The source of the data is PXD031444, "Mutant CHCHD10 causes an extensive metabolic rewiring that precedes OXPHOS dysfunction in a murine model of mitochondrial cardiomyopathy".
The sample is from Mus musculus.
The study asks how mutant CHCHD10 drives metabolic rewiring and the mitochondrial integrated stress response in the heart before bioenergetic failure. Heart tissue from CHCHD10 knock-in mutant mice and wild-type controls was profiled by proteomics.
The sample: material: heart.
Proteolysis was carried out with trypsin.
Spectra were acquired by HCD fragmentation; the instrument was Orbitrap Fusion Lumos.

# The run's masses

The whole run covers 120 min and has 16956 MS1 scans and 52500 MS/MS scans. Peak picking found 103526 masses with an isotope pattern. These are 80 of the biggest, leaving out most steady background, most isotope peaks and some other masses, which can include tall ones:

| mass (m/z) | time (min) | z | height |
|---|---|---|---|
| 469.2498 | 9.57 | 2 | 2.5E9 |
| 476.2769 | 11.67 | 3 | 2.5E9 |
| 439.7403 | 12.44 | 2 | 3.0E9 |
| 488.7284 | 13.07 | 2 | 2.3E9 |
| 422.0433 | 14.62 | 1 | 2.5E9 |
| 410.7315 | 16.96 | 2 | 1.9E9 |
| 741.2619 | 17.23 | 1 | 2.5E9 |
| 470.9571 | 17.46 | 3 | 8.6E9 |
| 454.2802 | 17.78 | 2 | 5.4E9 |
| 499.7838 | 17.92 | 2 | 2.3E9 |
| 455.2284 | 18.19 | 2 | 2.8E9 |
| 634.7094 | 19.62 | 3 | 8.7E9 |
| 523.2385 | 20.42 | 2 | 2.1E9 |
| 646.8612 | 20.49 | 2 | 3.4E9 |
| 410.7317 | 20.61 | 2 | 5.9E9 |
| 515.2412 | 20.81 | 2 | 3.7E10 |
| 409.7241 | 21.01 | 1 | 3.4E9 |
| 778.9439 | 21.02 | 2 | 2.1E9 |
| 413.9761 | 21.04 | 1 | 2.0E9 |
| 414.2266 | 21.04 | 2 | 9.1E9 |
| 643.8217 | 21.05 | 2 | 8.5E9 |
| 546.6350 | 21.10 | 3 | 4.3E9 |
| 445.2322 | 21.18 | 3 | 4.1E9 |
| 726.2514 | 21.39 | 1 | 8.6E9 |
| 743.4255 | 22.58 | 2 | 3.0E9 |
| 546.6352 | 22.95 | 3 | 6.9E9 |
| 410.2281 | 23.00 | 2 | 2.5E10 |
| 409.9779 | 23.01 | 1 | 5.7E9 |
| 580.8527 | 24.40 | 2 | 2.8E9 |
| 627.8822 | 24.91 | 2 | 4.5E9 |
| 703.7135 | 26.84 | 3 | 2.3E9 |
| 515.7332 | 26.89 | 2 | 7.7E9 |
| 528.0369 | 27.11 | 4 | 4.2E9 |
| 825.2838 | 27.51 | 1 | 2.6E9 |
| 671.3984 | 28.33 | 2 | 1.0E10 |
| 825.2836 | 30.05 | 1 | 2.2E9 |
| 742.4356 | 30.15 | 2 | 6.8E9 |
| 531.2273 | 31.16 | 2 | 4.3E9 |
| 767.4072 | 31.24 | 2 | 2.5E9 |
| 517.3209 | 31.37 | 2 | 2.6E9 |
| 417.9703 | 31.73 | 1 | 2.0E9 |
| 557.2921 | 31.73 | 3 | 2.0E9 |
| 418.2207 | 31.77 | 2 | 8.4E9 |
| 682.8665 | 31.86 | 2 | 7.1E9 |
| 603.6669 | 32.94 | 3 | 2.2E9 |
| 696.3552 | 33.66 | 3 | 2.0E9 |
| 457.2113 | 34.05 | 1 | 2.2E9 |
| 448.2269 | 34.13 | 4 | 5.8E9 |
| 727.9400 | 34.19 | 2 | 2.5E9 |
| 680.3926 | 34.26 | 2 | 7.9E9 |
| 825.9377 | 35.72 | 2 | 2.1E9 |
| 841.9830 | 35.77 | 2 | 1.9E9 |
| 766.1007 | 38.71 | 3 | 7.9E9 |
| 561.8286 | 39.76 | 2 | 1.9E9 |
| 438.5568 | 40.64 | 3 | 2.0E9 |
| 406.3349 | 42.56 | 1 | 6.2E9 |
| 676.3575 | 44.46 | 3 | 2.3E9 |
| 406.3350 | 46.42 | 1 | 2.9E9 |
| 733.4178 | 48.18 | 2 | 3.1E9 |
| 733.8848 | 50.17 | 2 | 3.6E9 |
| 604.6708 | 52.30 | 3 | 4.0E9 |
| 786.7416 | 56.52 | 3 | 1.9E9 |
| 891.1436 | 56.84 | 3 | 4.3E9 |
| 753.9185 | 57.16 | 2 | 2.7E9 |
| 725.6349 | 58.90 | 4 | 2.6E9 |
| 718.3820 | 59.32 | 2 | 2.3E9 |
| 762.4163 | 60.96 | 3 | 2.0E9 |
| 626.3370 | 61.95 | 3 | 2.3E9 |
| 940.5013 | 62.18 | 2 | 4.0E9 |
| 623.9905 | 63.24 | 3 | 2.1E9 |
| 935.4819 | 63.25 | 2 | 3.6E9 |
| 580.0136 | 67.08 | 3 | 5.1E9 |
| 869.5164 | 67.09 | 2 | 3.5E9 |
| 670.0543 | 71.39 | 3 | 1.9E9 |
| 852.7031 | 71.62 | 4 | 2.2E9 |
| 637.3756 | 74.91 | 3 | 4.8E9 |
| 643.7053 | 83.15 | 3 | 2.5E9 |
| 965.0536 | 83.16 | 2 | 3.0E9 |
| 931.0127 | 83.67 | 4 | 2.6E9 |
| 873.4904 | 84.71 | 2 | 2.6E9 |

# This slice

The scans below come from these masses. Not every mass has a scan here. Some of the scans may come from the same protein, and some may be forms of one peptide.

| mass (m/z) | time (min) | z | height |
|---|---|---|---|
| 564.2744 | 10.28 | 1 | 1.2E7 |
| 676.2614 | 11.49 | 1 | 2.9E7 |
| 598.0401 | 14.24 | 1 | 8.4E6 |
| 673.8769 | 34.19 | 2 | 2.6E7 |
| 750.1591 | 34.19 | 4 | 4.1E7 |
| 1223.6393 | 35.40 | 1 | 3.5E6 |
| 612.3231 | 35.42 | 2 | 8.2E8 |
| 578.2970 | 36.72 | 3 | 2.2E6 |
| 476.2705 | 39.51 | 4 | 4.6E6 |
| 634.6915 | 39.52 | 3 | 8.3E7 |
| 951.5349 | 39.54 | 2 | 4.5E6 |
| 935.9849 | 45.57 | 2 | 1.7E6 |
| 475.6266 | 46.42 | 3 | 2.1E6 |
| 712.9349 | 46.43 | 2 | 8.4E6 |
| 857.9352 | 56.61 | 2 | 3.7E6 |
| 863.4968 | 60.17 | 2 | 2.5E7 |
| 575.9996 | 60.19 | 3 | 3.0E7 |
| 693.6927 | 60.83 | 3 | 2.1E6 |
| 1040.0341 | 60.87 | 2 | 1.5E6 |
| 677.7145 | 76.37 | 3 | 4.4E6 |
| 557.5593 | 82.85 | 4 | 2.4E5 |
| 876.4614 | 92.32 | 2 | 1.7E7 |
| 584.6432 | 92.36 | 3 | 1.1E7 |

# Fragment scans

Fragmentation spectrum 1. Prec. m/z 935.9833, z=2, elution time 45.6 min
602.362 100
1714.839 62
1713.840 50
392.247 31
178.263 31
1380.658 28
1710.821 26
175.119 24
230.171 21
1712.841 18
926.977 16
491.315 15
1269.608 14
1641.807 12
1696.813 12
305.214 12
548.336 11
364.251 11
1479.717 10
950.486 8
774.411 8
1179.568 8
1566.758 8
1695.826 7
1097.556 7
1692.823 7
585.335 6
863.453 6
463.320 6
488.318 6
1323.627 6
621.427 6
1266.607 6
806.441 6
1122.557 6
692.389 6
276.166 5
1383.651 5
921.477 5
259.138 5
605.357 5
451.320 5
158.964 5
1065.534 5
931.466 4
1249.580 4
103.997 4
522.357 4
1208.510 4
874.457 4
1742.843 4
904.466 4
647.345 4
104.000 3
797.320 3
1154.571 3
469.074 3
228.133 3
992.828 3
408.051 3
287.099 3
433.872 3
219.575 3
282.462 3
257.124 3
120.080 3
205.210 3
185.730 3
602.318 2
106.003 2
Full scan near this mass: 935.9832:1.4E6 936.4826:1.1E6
Peak annotations: F immonium (120.080) | y(1) (175.119) | NL internal (228.133) | y(2)-NH3 (259.138) | y(2) (276.166) | GDN internal (287.099) | whole tag (305.214) | a(1) (364.251) | b(1) (392.247) | a(2) (463.320) | y(4) (488.318) | b(2) (491.315) | b(3) (548.336) | y(5)-NH3 (585.335) | y(5) (602.362) | b(4) (605.357) | b(5) (692.389) | y(7) (774.411) | b(8) (863.453) | y(8) (921.477) | prec-H2O^2 (926.977) | b(9) (950.486) | y(10) (1065.534) | b(10) (1097.556) | y(11) (1122.557) | b(11) (1154.571) | y(12) (1179.568) | y(13)-NH3 (1249.580) | y(13) (1266.607) | b(12) (1269.608) | y(14) (1323.627) | y(15) (1380.658) | b(13) (1383.651) | y(16) (1479.717)
Best candidate: (tmtpro)-SVGGSGGGSFGDNLVTR, secure

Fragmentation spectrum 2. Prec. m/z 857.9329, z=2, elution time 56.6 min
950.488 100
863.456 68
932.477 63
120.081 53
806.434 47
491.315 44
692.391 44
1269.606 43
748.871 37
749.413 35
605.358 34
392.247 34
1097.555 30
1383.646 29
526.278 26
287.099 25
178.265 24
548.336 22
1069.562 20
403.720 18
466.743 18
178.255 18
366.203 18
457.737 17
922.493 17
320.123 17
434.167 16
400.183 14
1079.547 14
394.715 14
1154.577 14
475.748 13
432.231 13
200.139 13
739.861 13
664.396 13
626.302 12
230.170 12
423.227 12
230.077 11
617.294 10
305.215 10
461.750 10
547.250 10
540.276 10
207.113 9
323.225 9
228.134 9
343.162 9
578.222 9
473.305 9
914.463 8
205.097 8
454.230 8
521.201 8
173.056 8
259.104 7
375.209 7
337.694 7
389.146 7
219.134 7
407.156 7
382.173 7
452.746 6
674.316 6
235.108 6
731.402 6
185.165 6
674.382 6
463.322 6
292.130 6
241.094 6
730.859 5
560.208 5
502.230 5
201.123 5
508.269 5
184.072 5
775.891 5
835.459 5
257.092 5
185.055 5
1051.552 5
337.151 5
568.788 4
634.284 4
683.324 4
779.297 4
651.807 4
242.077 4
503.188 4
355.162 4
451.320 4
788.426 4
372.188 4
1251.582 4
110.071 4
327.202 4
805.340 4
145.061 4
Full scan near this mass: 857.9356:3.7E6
Compared with scan 1, the neutral mass is about 156.10 Da lighter. Recurring here: that scan's b(4), b(5), b(8), b(9), b(10), b(11), b(12) and b(13).
Peak annotations: F immonium (120.081) | GS internal (145.061) | GD internal (173.056) | NL-CO internal (200.139) | y(2)-H2O (201.123) | FG internal (205.097) | SF-CO internal (207.113) | y(2) (219.134) | NL internal (228.134) | DN internal (230.077) | SF internal (235.108) | GGSG internal (259.104) | GDN internal (287.099) | GSF internal (292.130) | whole tag (305.215) | FGD internal (320.123) | NLV internal (327.202) | DNL internal (343.162) | b(1) (392.247) | GDNL internal (400.183) | SFGD internal (407.156) | FGDN internal (434.167) | a(2) (463.322) | b(2)-H2O (473.305) | b(2) (491.315) | b(3) (548.336) | b(4) (605.358) | a(5) (664.396) | b(5)-H2O (674.382) | b(5) (692.391) | b(6)-H2O (731.402) | b(6) (749.413) | b(7)-H2O (788.426) | b(7) (806.434) | a(8) (835.459) | b(8) (863.456) | a(9) (922.493) | b(9)-H2O (932.477) | b(9) (950.488) | a(10) (1069.562) | b(10)-H2O (1079.547) | b(10) (1097.555) | b(11) (1154.577) | b(12) (1269.606) | b(13) (1383.646)
Best candidate: (tmtpro)-SVGGSGGGSFGDNLVT, secure

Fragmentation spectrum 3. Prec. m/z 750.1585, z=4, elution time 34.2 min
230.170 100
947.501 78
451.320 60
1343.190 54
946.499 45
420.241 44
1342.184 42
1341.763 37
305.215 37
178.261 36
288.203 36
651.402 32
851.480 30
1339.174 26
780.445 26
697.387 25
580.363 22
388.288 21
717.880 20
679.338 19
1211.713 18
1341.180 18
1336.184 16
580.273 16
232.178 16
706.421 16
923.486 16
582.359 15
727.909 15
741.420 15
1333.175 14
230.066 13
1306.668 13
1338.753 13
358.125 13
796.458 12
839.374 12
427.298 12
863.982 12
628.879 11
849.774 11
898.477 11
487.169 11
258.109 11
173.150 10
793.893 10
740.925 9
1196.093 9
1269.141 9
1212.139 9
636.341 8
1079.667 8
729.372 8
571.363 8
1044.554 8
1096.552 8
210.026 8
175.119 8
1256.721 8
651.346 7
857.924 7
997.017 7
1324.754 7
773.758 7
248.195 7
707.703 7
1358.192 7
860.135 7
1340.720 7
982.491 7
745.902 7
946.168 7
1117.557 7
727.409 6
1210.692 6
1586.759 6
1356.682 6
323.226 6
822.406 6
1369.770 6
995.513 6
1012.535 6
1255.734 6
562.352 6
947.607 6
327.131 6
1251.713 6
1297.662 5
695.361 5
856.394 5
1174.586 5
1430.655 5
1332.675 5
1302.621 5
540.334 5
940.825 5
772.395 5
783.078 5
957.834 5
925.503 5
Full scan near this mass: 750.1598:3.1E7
Peak annotations: EGA internal (258.109) | whole tag (305.215) | b(1) (420.241) | y(1) (451.320) | y(2)-H2O (562.352) | b(2) (580.273) | y(2) (580.363) | b(5)^2 (636.341) | a(3) (651.346) | y(3) (651.402) | b(3) (679.338) | y(8)^2 (706.421) | b(7)^2 (729.372) | prec-NH3^4 (745.902) | y(13)^3 (773.758) | y(4) (780.445) | b(13)^3 (783.078) | b(8)^2 (793.893) | b(9)^2 (822.406) | b(4) (839.374) | b(15)^3 (849.774) | y(5) (851.480) | b(10)^2 (857.924) | y(15)^3 (860.135) | y(11)^2 (863.982)
Best candidate: (tmtpro)-DC(cam)VC(cam)K(tmtpro)GEEGAK(tmtpro)AEAEK(tmtpro), secure

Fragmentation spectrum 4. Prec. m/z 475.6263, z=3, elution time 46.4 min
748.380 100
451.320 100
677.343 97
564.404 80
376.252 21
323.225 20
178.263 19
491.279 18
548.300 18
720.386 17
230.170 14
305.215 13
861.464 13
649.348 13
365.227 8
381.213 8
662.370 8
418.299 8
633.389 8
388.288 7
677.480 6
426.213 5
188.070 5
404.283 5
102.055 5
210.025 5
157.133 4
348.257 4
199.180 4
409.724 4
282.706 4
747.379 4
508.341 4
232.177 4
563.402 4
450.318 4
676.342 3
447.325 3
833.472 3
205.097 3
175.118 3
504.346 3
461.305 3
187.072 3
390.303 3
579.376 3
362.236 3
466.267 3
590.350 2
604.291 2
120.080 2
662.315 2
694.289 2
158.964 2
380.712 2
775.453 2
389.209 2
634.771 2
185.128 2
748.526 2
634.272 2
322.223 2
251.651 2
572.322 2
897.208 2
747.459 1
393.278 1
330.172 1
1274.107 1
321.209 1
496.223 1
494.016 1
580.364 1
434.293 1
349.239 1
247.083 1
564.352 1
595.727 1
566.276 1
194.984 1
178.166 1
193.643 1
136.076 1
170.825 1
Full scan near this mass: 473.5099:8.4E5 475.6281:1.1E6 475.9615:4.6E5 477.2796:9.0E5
Peak annotations: E immonium (102.055) | AI-CO internal (157.133) | AI internal (185.128) | GE internal (187.072) | y(2)^2 (282.706) | whole tag (305.215) | a(1) (348.257) | b(1) (376.252) | y(1)-NH3 (434.293) | y(1) (451.320) | b(2) (491.279) | b(3) (548.300) | y(2) (564.404) | a(4) (649.348) | b(4) (677.343) | a(5) (720.386) | b(5) (748.380) | y(4) (748.526) | a(6) (833.472) | b(6) (861.464)
Best candidate: (tmtpro)-ADGEAILK(tmtpro), secure

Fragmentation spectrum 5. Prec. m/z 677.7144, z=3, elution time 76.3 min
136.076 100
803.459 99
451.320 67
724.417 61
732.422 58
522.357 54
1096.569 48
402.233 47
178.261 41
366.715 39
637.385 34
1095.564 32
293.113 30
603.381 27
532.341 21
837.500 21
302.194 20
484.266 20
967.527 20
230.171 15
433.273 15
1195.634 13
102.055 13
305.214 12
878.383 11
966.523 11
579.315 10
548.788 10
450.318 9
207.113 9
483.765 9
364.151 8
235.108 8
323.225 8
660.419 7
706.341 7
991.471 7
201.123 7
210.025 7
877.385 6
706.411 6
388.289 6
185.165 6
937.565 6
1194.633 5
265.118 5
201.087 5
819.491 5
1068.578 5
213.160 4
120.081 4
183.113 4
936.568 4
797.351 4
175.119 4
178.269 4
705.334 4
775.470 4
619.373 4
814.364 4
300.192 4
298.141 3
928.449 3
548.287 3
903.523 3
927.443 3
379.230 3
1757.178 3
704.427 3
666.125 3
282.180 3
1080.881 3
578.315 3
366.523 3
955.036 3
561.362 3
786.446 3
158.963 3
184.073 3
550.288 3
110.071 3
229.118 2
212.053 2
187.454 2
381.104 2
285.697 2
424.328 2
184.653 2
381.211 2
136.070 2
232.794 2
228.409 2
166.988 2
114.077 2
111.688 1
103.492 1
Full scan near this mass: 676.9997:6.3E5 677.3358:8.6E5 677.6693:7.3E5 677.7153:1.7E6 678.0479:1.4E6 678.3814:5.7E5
Peak annotations: E immonium (102.055) | Y immonium (136.076) | LS-H2O internal (183.113) | VL-CO internal (185.165) | AE internal (201.087) | LS internal (201.123) | AY-CO internal (207.113) | VL internal (213.160) | EV internal (229.118) | AY internal (235.108) | YE-CO internal (265.118) | VLS-H2O internal (282.180) | YE internal (293.113) | VLS internal (300.192) | whole tag (305.214) | EAY internal (364.151) | b(1) (433.273) | y(1) (451.320) | y(2) (522.357) | b(2) (532.341) | b(3) (603.381) | y(3)-H2O (619.373) | y(3) (637.385) | a(4) (704.427) | y(4)-H2O (706.411) | y(4) (724.417) | b(4) (732.422) | b(5) (803.459) | y(5)-H2O (819.491) | y(5) (837.500) | y(6) (936.568) | b(6) (966.523) | b(7) (1095.564) | b(8) (1194.633)
Best candidate: (tmtpro)-QVAEAYEVLSDAK(tmtpro), secure

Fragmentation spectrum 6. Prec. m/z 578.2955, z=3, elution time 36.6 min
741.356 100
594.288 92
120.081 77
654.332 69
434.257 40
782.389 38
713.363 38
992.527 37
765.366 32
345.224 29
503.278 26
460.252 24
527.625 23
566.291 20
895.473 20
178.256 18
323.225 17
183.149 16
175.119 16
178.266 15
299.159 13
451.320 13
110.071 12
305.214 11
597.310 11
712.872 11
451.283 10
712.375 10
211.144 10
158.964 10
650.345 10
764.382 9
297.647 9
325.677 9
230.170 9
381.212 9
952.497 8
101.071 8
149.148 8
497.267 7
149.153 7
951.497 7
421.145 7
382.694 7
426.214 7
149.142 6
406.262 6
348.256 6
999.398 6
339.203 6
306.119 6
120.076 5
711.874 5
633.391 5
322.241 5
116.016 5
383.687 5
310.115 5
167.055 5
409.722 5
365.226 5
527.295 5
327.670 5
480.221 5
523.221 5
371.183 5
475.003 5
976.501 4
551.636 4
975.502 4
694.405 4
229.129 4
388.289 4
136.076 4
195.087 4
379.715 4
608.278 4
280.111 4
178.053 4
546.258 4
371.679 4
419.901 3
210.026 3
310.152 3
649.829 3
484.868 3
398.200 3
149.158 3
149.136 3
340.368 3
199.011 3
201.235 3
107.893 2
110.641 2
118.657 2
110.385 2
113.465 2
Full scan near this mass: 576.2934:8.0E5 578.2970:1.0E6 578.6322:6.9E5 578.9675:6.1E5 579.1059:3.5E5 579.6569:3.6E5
Peak annotations: Q immonium (101.071) | H immonium (110.071) | F immonium (120.081) | y(1) (175.119) | PL-CO internal (183.149) | GH internal (195.087) | PL internal (211.144) | y(2)-NH3 (229.129) | y(5)^2 (299.159) | whole tag (305.214) | GHD internal (310.115) | y(6)^2 (327.670) | PLQ internal (339.203) | y(3) (345.224) | y(7)-H2O^2 (382.694) | a(1) (406.262) | b(1) (434.257) | y(4) (460.252) | a(2) (566.291) | b(2) (594.288) | y(5) (597.310) | y(6) (654.332) | a(3) (713.363) | b(3) (741.356) | y(7)-H2O (764.382) | y(7)-NH3 (765.366) | y(7) (782.389) | y(8) (895.473) | b(5) (951.497) | b(5) M+1 (952.497) | y(9)-NH3 (975.502) | y(9)-NH3 M+1 (976.501) | y(9) (992.527)
Best candidate: (tmtpro)-EC(cam)FPLQGHDVAR, secure

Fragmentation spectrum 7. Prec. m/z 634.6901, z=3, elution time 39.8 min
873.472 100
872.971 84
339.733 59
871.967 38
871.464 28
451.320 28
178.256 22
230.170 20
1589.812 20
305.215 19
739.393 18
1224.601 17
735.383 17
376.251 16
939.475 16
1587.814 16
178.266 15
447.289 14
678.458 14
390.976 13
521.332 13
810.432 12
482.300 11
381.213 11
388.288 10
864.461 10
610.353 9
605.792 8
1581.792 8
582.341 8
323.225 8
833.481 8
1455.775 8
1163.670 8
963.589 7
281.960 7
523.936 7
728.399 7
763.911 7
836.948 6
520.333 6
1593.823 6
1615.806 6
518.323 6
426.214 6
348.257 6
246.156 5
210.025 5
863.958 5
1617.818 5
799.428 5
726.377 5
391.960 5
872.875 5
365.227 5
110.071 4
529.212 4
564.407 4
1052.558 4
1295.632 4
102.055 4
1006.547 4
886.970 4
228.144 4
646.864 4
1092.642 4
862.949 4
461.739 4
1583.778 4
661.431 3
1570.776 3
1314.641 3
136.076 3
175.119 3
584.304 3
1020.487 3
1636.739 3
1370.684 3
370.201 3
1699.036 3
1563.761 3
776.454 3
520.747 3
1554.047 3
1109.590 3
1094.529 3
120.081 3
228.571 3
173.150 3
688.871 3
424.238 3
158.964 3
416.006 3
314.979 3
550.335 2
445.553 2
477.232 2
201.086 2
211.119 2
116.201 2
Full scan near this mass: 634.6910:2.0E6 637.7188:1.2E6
Peak annotations: E immonium (102.055) | Y immonium (136.076) | whole tag (305.215) | y(3)^2 (339.733) | a(1) (348.257) | b(1) (376.251) | b(2) (447.289) | y(1) (451.320) | y(6)^2 (482.300) | y(8)^2 (582.341) | b(3) (610.353) | y(9)^2 (646.864) | y(3)-NH3 (661.431) | y(3) (678.458) | b(11)^2 (726.377) | y(10)^2 (728.399) | b(4) (739.393) | y(11)^2 (763.911) | y(4)-NH3 (776.454) | b(5) (810.432) | y(5)-NH3 (833.481) | b(6) (939.475) | y(6) (963.589) | b(7) (1052.558) | y(7) (1092.642) | b(8) (1109.590) | y(8) (1163.670) | b(9) (1224.601) | y(10) (1455.775)
Best candidate: (tmtpro)-AAYEAELGDARK(tmtpro), secure

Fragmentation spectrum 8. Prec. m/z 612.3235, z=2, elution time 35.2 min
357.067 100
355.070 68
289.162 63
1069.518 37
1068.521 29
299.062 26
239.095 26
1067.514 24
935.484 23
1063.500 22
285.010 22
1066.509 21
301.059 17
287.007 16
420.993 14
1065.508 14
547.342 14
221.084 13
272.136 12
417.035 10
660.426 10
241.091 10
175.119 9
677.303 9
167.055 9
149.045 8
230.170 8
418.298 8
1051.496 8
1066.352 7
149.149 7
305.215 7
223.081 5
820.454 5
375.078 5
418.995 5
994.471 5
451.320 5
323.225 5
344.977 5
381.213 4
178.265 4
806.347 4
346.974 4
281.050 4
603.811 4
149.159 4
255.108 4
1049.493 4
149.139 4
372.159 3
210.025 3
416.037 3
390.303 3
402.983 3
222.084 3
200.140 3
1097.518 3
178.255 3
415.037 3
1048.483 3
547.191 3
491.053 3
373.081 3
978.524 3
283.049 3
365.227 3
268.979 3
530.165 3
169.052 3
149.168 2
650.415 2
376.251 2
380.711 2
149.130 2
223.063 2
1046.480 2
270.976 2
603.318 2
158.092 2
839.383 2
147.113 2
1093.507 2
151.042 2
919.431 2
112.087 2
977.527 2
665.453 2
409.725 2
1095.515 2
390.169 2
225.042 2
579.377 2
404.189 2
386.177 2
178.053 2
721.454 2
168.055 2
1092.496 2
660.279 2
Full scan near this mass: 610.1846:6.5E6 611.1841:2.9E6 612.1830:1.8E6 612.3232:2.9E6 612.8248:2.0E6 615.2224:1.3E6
Peak annotations: R-NH3 immonium (112.087) | y(1)-NH3 (158.092) | y(1) (175.119) | y(2)-NH3 (272.136) | y(2) (289.162) | whole tag (305.215) | y(3)-H2O (386.177) | a(1) (390.303) | y(3) (404.189) | b(1) (418.298) | y(4)-NH3 (547.191) | b(2) (547.342) | prec-H2O^2 (603.318) | prec-NH3^2 (603.811) | y(5)-NH3 (660.279) | b(3) (660.426) | y(5) (677.303) | y(6) (806.347) | b(4) (820.454) | b(5) (935.484)
Best candidate: (tmtpro)-LELC(cam)DNR, secure

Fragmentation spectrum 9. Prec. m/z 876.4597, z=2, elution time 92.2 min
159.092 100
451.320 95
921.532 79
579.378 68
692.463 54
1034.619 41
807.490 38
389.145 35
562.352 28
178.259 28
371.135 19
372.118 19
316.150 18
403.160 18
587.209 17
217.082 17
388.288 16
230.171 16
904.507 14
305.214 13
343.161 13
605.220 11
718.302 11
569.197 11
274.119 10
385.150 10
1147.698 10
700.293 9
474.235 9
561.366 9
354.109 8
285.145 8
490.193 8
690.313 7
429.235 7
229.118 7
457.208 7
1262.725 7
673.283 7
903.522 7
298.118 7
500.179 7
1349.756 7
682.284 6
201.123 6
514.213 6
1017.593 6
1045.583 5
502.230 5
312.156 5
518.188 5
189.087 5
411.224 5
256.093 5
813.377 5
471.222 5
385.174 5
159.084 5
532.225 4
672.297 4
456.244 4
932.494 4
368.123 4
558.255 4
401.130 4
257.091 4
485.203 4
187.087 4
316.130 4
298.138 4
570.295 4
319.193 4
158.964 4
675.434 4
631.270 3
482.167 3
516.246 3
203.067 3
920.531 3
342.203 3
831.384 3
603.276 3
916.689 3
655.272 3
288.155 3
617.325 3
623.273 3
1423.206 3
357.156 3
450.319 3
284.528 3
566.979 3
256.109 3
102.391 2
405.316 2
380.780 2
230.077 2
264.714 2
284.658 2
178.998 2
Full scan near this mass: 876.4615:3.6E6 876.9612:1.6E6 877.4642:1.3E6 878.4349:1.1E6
Peak annotations: W immonium (159.092) | a(2) (189.087) | DL-CO internal (201.123) | SD internal (203.067) | b(2) (217.082) | DL internal (229.118) | ND internal (230.077) | WS-H2O internal (256.109) | WS internal (274.119) | EW-H2O internal (298.118) | SDL-H2O internal (298.138) | whole tag (305.214) | EW internal (316.130) | SDL internal (316.150) | DLL internal (342.203) | LND internal (343.161) | WSD-H2O internal (371.135) | b(3)-H2O (385.150) | WSD internal (389.145) | b(3) (403.160) | SDLL internal (429.235) | y(1) (451.320) | DLLN internal (456.244) | NDLQ internal (471.222) | b(4) (490.193) | WSDL internal (502.230) | EWSD internal (518.188) | y(2)-H2O (561.366) | y(2)-NH3 (562.352) | y(2) (579.378) | b(5)-H2O (587.209) | b(5) (605.220) | y(3)-NH3 (675.434) | a(6) (690.313) | y(3) (692.463) | b(6)-H2O (700.293) | b(6) (718.302) | y(4) (807.490) | b(7)-H2O (813.377) | b(7) (831.384) | y(5)-H2O (903.522) | y(5)-NH3 (904.507) | y(5) (921.532) | y(6)-NH3 (1017.593) | y(6) (1034.619) | y(7) (1147.698) | y(8) (1262.725) | y(9) (1349.756)
Best candidate: SEWSDLLNDLQK(tmtpro), secure

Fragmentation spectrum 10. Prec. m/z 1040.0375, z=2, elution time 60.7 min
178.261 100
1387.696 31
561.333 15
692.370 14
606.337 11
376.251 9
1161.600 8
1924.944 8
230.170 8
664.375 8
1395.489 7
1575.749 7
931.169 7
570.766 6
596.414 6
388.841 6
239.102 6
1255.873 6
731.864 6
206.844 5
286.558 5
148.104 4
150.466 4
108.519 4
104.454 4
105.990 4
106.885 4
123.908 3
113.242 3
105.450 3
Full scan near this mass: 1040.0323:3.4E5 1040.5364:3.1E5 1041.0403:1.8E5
Peak annotations: b(1) (376.251) | b(3) (561.333) | y(5) (606.337) | a(4) (664.375) | b(4) (692.370) | y(12) (1161.600) | y(14) (1387.696) | y(16) (1575.749)
Best candidate: (tmtpro)-AQGMPEGGGALAEGFQVR, probable

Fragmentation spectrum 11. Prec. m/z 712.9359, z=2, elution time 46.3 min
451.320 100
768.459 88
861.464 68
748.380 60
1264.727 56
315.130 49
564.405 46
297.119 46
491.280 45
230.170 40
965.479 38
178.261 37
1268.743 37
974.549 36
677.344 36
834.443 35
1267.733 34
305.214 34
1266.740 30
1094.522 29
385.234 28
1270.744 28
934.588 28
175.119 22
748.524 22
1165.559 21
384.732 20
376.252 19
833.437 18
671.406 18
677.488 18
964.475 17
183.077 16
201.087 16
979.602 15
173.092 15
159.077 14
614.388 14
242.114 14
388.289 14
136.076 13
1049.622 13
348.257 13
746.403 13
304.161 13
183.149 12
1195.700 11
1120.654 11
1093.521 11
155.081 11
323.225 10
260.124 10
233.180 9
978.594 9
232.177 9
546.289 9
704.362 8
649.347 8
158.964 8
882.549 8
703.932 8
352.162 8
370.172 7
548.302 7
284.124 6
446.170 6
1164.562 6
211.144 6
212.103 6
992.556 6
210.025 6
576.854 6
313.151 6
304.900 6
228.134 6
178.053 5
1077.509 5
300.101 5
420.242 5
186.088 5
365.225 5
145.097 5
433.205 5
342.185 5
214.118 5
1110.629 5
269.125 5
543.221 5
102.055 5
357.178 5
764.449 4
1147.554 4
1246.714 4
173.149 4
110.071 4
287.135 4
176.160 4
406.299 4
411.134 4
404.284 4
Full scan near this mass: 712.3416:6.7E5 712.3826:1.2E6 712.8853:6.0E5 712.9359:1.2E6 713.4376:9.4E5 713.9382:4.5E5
Same neutral mass as scan 4, in a different charge state and at about the same time. Shared peaks include that scan's b(2), b(3), b(4), b(5), b(6), y(1), y(2) and y(4).
Peak annotations: E immonium (102.055) | whole tag (305.214) | a(1) (348.257) | b(1) (376.252) | y(1) (451.320) | b(2) (491.280) | b(3) (548.302) | y(2) (564.405) | a(4) (649.347) | b(4) (677.344) | y(3) (677.488) | prec-H2O^2 (703.932) | b(5) (748.380) | y(4) (748.524) | b(6) (861.464) | y(6) (934.588) | b(7) (974.549) | y(7) (1049.622)
Best candidate: (tmtpro)-ADGEAILK(tmtpro), secure

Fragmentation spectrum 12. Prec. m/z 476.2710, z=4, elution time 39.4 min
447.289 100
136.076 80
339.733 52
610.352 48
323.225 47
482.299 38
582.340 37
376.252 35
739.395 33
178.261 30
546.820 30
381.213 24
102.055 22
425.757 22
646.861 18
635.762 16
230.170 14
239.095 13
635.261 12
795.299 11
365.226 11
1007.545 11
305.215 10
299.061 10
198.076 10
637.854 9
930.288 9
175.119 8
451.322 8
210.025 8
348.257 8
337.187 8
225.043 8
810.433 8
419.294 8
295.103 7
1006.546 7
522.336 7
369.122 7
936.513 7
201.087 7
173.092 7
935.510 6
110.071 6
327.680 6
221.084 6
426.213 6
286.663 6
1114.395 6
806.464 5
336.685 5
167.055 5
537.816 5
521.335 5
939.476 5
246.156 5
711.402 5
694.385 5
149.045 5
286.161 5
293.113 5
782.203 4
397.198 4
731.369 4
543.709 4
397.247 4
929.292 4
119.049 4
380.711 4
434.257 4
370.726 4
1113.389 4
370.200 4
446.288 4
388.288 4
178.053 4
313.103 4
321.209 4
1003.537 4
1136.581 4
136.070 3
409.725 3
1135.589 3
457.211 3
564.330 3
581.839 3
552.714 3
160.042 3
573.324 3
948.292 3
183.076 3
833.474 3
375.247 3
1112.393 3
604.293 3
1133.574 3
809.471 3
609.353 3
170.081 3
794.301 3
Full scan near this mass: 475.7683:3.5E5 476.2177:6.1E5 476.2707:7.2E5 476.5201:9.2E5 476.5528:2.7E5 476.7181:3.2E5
The same neutral mass as scan 7, at another charge and at about the same time. The peaks in common include scan 7's b(4), b(5), b(6), y(1), y(3)^2, y(6)^2, y(8)^2 and y(9)^2.
Peak annotations: E immonium (102.055) | Y immonium (136.076) | EA-CO internal (173.092) | EA-H2O internal (183.076) | EA internal (201.087) | YE internal (293.113) | whole tag (305.215) | y(3)^2 (339.733) | a(1) (348.257) | b(1) (376.252) | y(4)^2 (397.247) | a(2) (419.294) | y(5)^2 (425.757) | b(2) (447.289) | y(1) (451.322) | y(6)^2 (482.299) | y(7)-H2O^2 (537.816) | y(7)^2 (546.820) | y(8)^2 (582.340) | b(3) (610.352) | y(9)-H2O^2 (637.854) | y(9)^2 (646.861) | a(4) (711.402) | b(4) (739.395) | b(5) (810.433) | y(5)-NH3 (833.474) | b(6) (939.476)
Best candidate: (tmtpro)-AAYEAELGDARK(tmtpro), secure

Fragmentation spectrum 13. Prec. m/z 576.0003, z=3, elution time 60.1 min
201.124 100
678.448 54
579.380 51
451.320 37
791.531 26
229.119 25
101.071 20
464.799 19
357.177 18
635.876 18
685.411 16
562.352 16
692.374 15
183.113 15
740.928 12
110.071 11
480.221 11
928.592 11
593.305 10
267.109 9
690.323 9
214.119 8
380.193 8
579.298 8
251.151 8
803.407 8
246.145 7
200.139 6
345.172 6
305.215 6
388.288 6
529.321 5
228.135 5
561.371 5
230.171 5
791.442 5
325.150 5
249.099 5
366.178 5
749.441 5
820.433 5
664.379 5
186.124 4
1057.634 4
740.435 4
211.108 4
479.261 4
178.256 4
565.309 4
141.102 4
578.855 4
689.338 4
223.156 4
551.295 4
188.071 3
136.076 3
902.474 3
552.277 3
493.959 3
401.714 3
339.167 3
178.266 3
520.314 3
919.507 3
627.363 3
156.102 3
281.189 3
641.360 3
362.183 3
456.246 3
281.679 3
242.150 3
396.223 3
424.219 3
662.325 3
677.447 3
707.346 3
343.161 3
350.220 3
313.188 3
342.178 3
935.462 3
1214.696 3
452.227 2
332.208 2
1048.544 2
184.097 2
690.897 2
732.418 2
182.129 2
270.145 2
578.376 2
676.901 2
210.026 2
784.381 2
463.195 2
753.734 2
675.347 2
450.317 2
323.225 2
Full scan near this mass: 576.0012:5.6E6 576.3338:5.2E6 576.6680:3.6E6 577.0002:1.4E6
Peak annotations: Q immonium (101.071) | H immonium (110.071) | VN-CO internal (186.124) | QV-CO internal (200.139) | a(2) (201.124) | b(2)-H2O (211.108) | VN internal (214.119) | HL-CO internal (223.156) | QV internal (228.135) | b(2) (229.119) | LQ internal (242.150) | EH-H2O internal (249.099) | HL internal (251.151) | EH internal (267.109) | y(2)-NH3^2 (281.679) | whole tag (305.215) | VNV internal (313.188) | NVE-H2O internal (325.150) | b(3)-H2O (339.167) | QVN internal (342.178) | NVE internal (343.161) | HLV internal (350.220) | b(3) (357.177) | EHL-H2O internal (362.183) | VEH internal (366.178) | EHL internal (380.193) | y(1) (451.320) | b(4) (456.246) | y(5)^2 (464.799) | VEHL internal (479.261) | NVEH internal (480.221) | y(6)-H2O^2 (520.314) | y(6)^2 (529.321) | b(5)-H2O (552.277) | y(2)-H2O (561.371) | y(2)-NH3 (562.352) | b(10)-H2O^2 (565.309) | y(7)^2 (578.855) | y(2) (579.380) | y(8)-NH3^2 (627.363) | y(8)^2 (635.876) | y(9)-NH3^2 (676.901) | y(3) (678.448) | y(9)^2 (685.411) | y(10)-H2O^2 (740.435) | y(10)-NH3^2 (740.928) | y(10)^2 (749.441) | y(4) (791.531) | y(5) (928.592) | b(8) (935.462) | b(9) (1048.544) | y(6) (1057.634)
Best candidate: DLQVNVEHLVQK(tmtpro), secure

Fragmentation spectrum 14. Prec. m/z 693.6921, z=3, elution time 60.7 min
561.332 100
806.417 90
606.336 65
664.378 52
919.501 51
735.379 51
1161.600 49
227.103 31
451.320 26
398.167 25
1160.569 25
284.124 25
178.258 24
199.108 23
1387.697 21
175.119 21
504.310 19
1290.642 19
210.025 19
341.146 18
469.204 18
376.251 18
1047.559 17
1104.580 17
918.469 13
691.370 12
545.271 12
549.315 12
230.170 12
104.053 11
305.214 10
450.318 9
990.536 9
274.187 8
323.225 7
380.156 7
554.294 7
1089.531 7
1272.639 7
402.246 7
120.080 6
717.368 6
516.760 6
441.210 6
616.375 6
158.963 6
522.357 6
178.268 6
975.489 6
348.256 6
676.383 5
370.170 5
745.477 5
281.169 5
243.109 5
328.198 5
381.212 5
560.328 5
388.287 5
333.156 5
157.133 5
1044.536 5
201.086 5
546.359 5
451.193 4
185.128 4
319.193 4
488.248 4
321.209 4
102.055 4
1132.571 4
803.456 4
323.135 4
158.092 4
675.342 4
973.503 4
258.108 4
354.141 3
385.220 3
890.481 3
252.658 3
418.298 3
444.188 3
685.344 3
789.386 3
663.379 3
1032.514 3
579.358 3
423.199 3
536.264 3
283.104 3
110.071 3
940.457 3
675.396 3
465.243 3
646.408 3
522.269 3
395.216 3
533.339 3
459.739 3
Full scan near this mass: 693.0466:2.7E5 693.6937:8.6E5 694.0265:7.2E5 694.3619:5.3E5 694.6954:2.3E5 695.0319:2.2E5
Same neutral mass as scan 10, in a different charge state and at about the same time. The peaks in common include scan 10's b(1), b(3), y(5), y(12) and y(14).
Peak annotations: E immonium (102.055) | M immonium (104.053) | F immonium (120.080) | AL-CO internal (157.133) | y(1)-NH3 (158.092) | y(1) (175.119) | AL internal (185.128) | PE-CO internal (199.108) | AE internal (201.086) | PE internal (227.103) | GGGA internal (243.109) | AEG internal (258.108) | y(2) (274.187) | PEG internal (284.124) | whole tag (305.214) | GFQ internal (333.156) | PEGG internal (341.146) | a(1) (348.256) | b(1) (376.251) | y(3)-NH3 (385.220) | PEGGG internal (398.167) | y(3) (402.246) | PEGGGA internal (469.204) | b(2) (504.310) | a(3) (533.339) | y(4) (549.315) | b(3) (561.332) | y(5) (606.336) | b(4)-NH3 (675.342) | y(14)-H2O^2 (685.344) | y(6)-H2O (717.368) | y(6) (735.379) | y(7)-NH3 (789.386) | y(7) (806.417) | b(6) (918.469) | y(8) (919.501) | y(9)-NH3 (973.503) | b(7) (975.489) | y(9) (990.536) | b(8) (1032.514) | y(10) (1047.559) | b(9) (1089.531) | y(11) (1104.580) | a(10) (1132.571) | b(10) (1160.569) | y(12) (1161.600) | y(13)-H2O (1272.639) | y(13) (1290.642) | y(14) (1387.697)
Best candidate: (tmtpro)-AQGMPEGGGALAEGFQVR, secure

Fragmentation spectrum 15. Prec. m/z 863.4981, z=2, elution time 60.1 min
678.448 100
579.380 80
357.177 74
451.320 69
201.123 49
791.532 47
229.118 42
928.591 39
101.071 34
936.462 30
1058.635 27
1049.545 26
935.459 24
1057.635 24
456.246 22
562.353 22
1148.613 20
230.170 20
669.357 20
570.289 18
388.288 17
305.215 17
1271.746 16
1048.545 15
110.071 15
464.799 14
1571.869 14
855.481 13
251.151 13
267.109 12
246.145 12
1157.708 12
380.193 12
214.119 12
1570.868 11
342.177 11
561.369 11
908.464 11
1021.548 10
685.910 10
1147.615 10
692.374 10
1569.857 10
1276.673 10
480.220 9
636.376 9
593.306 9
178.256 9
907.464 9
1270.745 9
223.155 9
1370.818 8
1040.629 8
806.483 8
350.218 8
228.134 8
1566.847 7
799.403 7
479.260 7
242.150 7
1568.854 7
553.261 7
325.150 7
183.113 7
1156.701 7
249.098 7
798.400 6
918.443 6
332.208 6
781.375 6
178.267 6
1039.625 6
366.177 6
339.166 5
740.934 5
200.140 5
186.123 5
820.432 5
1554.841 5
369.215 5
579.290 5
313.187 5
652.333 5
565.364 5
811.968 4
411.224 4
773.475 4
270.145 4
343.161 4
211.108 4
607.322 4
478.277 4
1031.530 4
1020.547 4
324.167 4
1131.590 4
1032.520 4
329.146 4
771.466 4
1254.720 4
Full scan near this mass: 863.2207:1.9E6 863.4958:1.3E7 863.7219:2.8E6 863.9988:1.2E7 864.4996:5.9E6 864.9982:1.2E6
The same neutral mass as scan 13, in a different charge state and at about the same time. The peaks in common include that scan's b(8), b(9), y(1), y(2), y(3), y(4), y(5) and y(6).
Peak annotations: Q immonium (101.071) | H immonium (110.071) | VN-CO internal (186.123) | QV-CO internal (200.140) | a(2) (201.123) | b(2)-H2O (211.108) | VN internal (214.119) | HL-CO internal (223.155) | QV internal (228.134) | b(2) (229.118) | LQ internal (242.150) | EH-H2O internal (249.098) | HL internal (251.151) | EH internal (267.109) | whole tag (305.215) | VNV internal (313.187) | NVE-H2O internal (325.150) | b(3)-H2O (339.166) | QVN internal (342.177) | NVE internal (343.161) | HLV internal (350.218) | b(3) (357.177) | VEH internal (366.177) | EHL internal (380.193) | y(1) (451.320) | b(4) (456.246) | HLVQ internal (478.277) | VEHL internal (479.260) | NVEH internal (480.220) | b(5)-NH3 (553.261) | y(2)-H2O (561.369) | y(2)-NH3 (562.353) | b(5) (570.289) | y(2) (579.380) | b(6)-NH3 (652.333) | b(6) (669.357) | y(3) (678.448) | b(7)-NH3 (781.375) | y(4) (791.532) | b(7) (798.400) | a(8) (907.464) | y(5) (928.591) | b(8) (935.459) | a(9) (1020.547) | y(6)-H2O (1039.625) | b(9) (1048.545) | y(6) (1057.635) | y(6) M+1 (1058.635) | b(10) (1147.615) | y(7) (1156.701) | y(8) (1270.745)
Best candidate: DLQVNVEHLVQK(tmtpro), secure

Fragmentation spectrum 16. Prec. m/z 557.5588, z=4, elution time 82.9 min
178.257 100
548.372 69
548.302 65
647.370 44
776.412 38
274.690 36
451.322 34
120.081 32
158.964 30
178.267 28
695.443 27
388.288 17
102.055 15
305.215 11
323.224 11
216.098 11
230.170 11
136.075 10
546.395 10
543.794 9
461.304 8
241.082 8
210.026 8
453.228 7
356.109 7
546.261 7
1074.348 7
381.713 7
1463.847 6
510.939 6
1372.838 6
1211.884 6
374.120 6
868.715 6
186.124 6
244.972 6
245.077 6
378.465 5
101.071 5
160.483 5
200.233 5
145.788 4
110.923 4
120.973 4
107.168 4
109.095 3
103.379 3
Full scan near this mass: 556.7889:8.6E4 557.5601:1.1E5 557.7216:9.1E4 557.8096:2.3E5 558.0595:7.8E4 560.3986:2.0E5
Peak annotations: Q immonium (101.071) | E immonium (102.055) | F immonium (120.081) | SQ internal (216.098) | ED internal (245.077) | y(2)^2 (274.690) | whole tag (305.215) | EED-H2O internal (356.109) | EED internal (374.120) | y(1) (451.322) | b(3) (548.302) | y(2) (548.372) | b(4) (647.370) | y(3) (695.443) | b(5) (776.412)
Best candidate: (tmtpro)-AGDVEEDASQLIFPK(tmtpro), secure

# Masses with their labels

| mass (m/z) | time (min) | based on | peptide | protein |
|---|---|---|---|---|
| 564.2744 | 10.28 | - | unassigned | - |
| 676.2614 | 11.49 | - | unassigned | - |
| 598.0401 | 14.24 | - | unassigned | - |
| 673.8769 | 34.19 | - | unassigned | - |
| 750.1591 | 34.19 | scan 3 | (tmtpro)-DC(cam)VC(cam)K(tmtpro)GEEGAK(tmtpro)AEAEK(tmtpro) | Mt3 |
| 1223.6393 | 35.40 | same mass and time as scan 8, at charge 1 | (tmtpro)-LELC(cam)DNR | Uqcrh |
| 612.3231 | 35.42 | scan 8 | (tmtpro)-LELC(cam)DNR | Uqcrh |
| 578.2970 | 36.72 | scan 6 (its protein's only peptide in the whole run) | (tmtpro)-EC(cam)FPLQGHDVAR | Mtg1 (rests on one peptide) |
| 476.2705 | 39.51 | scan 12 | (tmtpro)-AAYEAELGDARK(tmtpro) | Lmna |
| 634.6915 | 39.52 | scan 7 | (tmtpro)-AAYEAELGDARK(tmtpro) | Lmna |
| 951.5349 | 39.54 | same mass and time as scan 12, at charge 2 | (tmtpro)-AAYEAELGDARK(tmtpro) | Lmna |
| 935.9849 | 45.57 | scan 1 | (tmtpro)-SVGGSGGGSFGDNLVTR | Lmna |
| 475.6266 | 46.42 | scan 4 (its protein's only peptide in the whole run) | (tmtpro)-ADGEAILK(tmtpro) | Sms (rests on one peptide) |
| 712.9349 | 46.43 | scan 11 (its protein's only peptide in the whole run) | (tmtpro)-ADGEAILK(tmtpro) | Sms (rests on one peptide) |
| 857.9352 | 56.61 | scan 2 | (tmtpro)-SVGGSGGGSFGDNLVT | Lmna |
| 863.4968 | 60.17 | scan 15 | DLQVNVEHLVQK(tmtpro) | Pfkm |
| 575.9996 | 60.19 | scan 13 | DLQVNVEHLVQK(tmtpro) | Pfkm |
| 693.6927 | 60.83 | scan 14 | (tmtpro)-AQGMPEGGGALAEGFQVR | Mfn2 |
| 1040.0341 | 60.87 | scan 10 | (tmtpro)-AQGMPEGGGALAEGFQVR | Mfn2 |
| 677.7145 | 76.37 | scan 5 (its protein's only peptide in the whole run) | (tmtpro)-QVAEAYEVLSDAK(tmtpro) | Dnajb6 (rests on one peptide) |
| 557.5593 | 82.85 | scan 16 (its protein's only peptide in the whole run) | (tmtpro)-AGDVEEDASQLIFPK(tmtpro) | Polr2d (rests on one peptide) |
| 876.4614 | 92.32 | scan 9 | SEWSDLLNDLQK(tmtpro) | Pfkm |
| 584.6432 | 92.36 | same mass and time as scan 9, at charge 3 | SEWSDLLNDLQK(tmtpro) | Pfkm |

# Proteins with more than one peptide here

- Scans 1, 2, 7 and 12: 3 peptides of Prelamin-A/C (Lmna, P48678). These scans cover residues 79-90 and 629-645 of its 665 residues.
- Scans 9, 13 and 15: 2 peptides of ATP-dependent 6-phosphofructokinase, muscle type (Pfkm, P47857). These scans cover residues 130-141 and 604-615 of its 780 residues.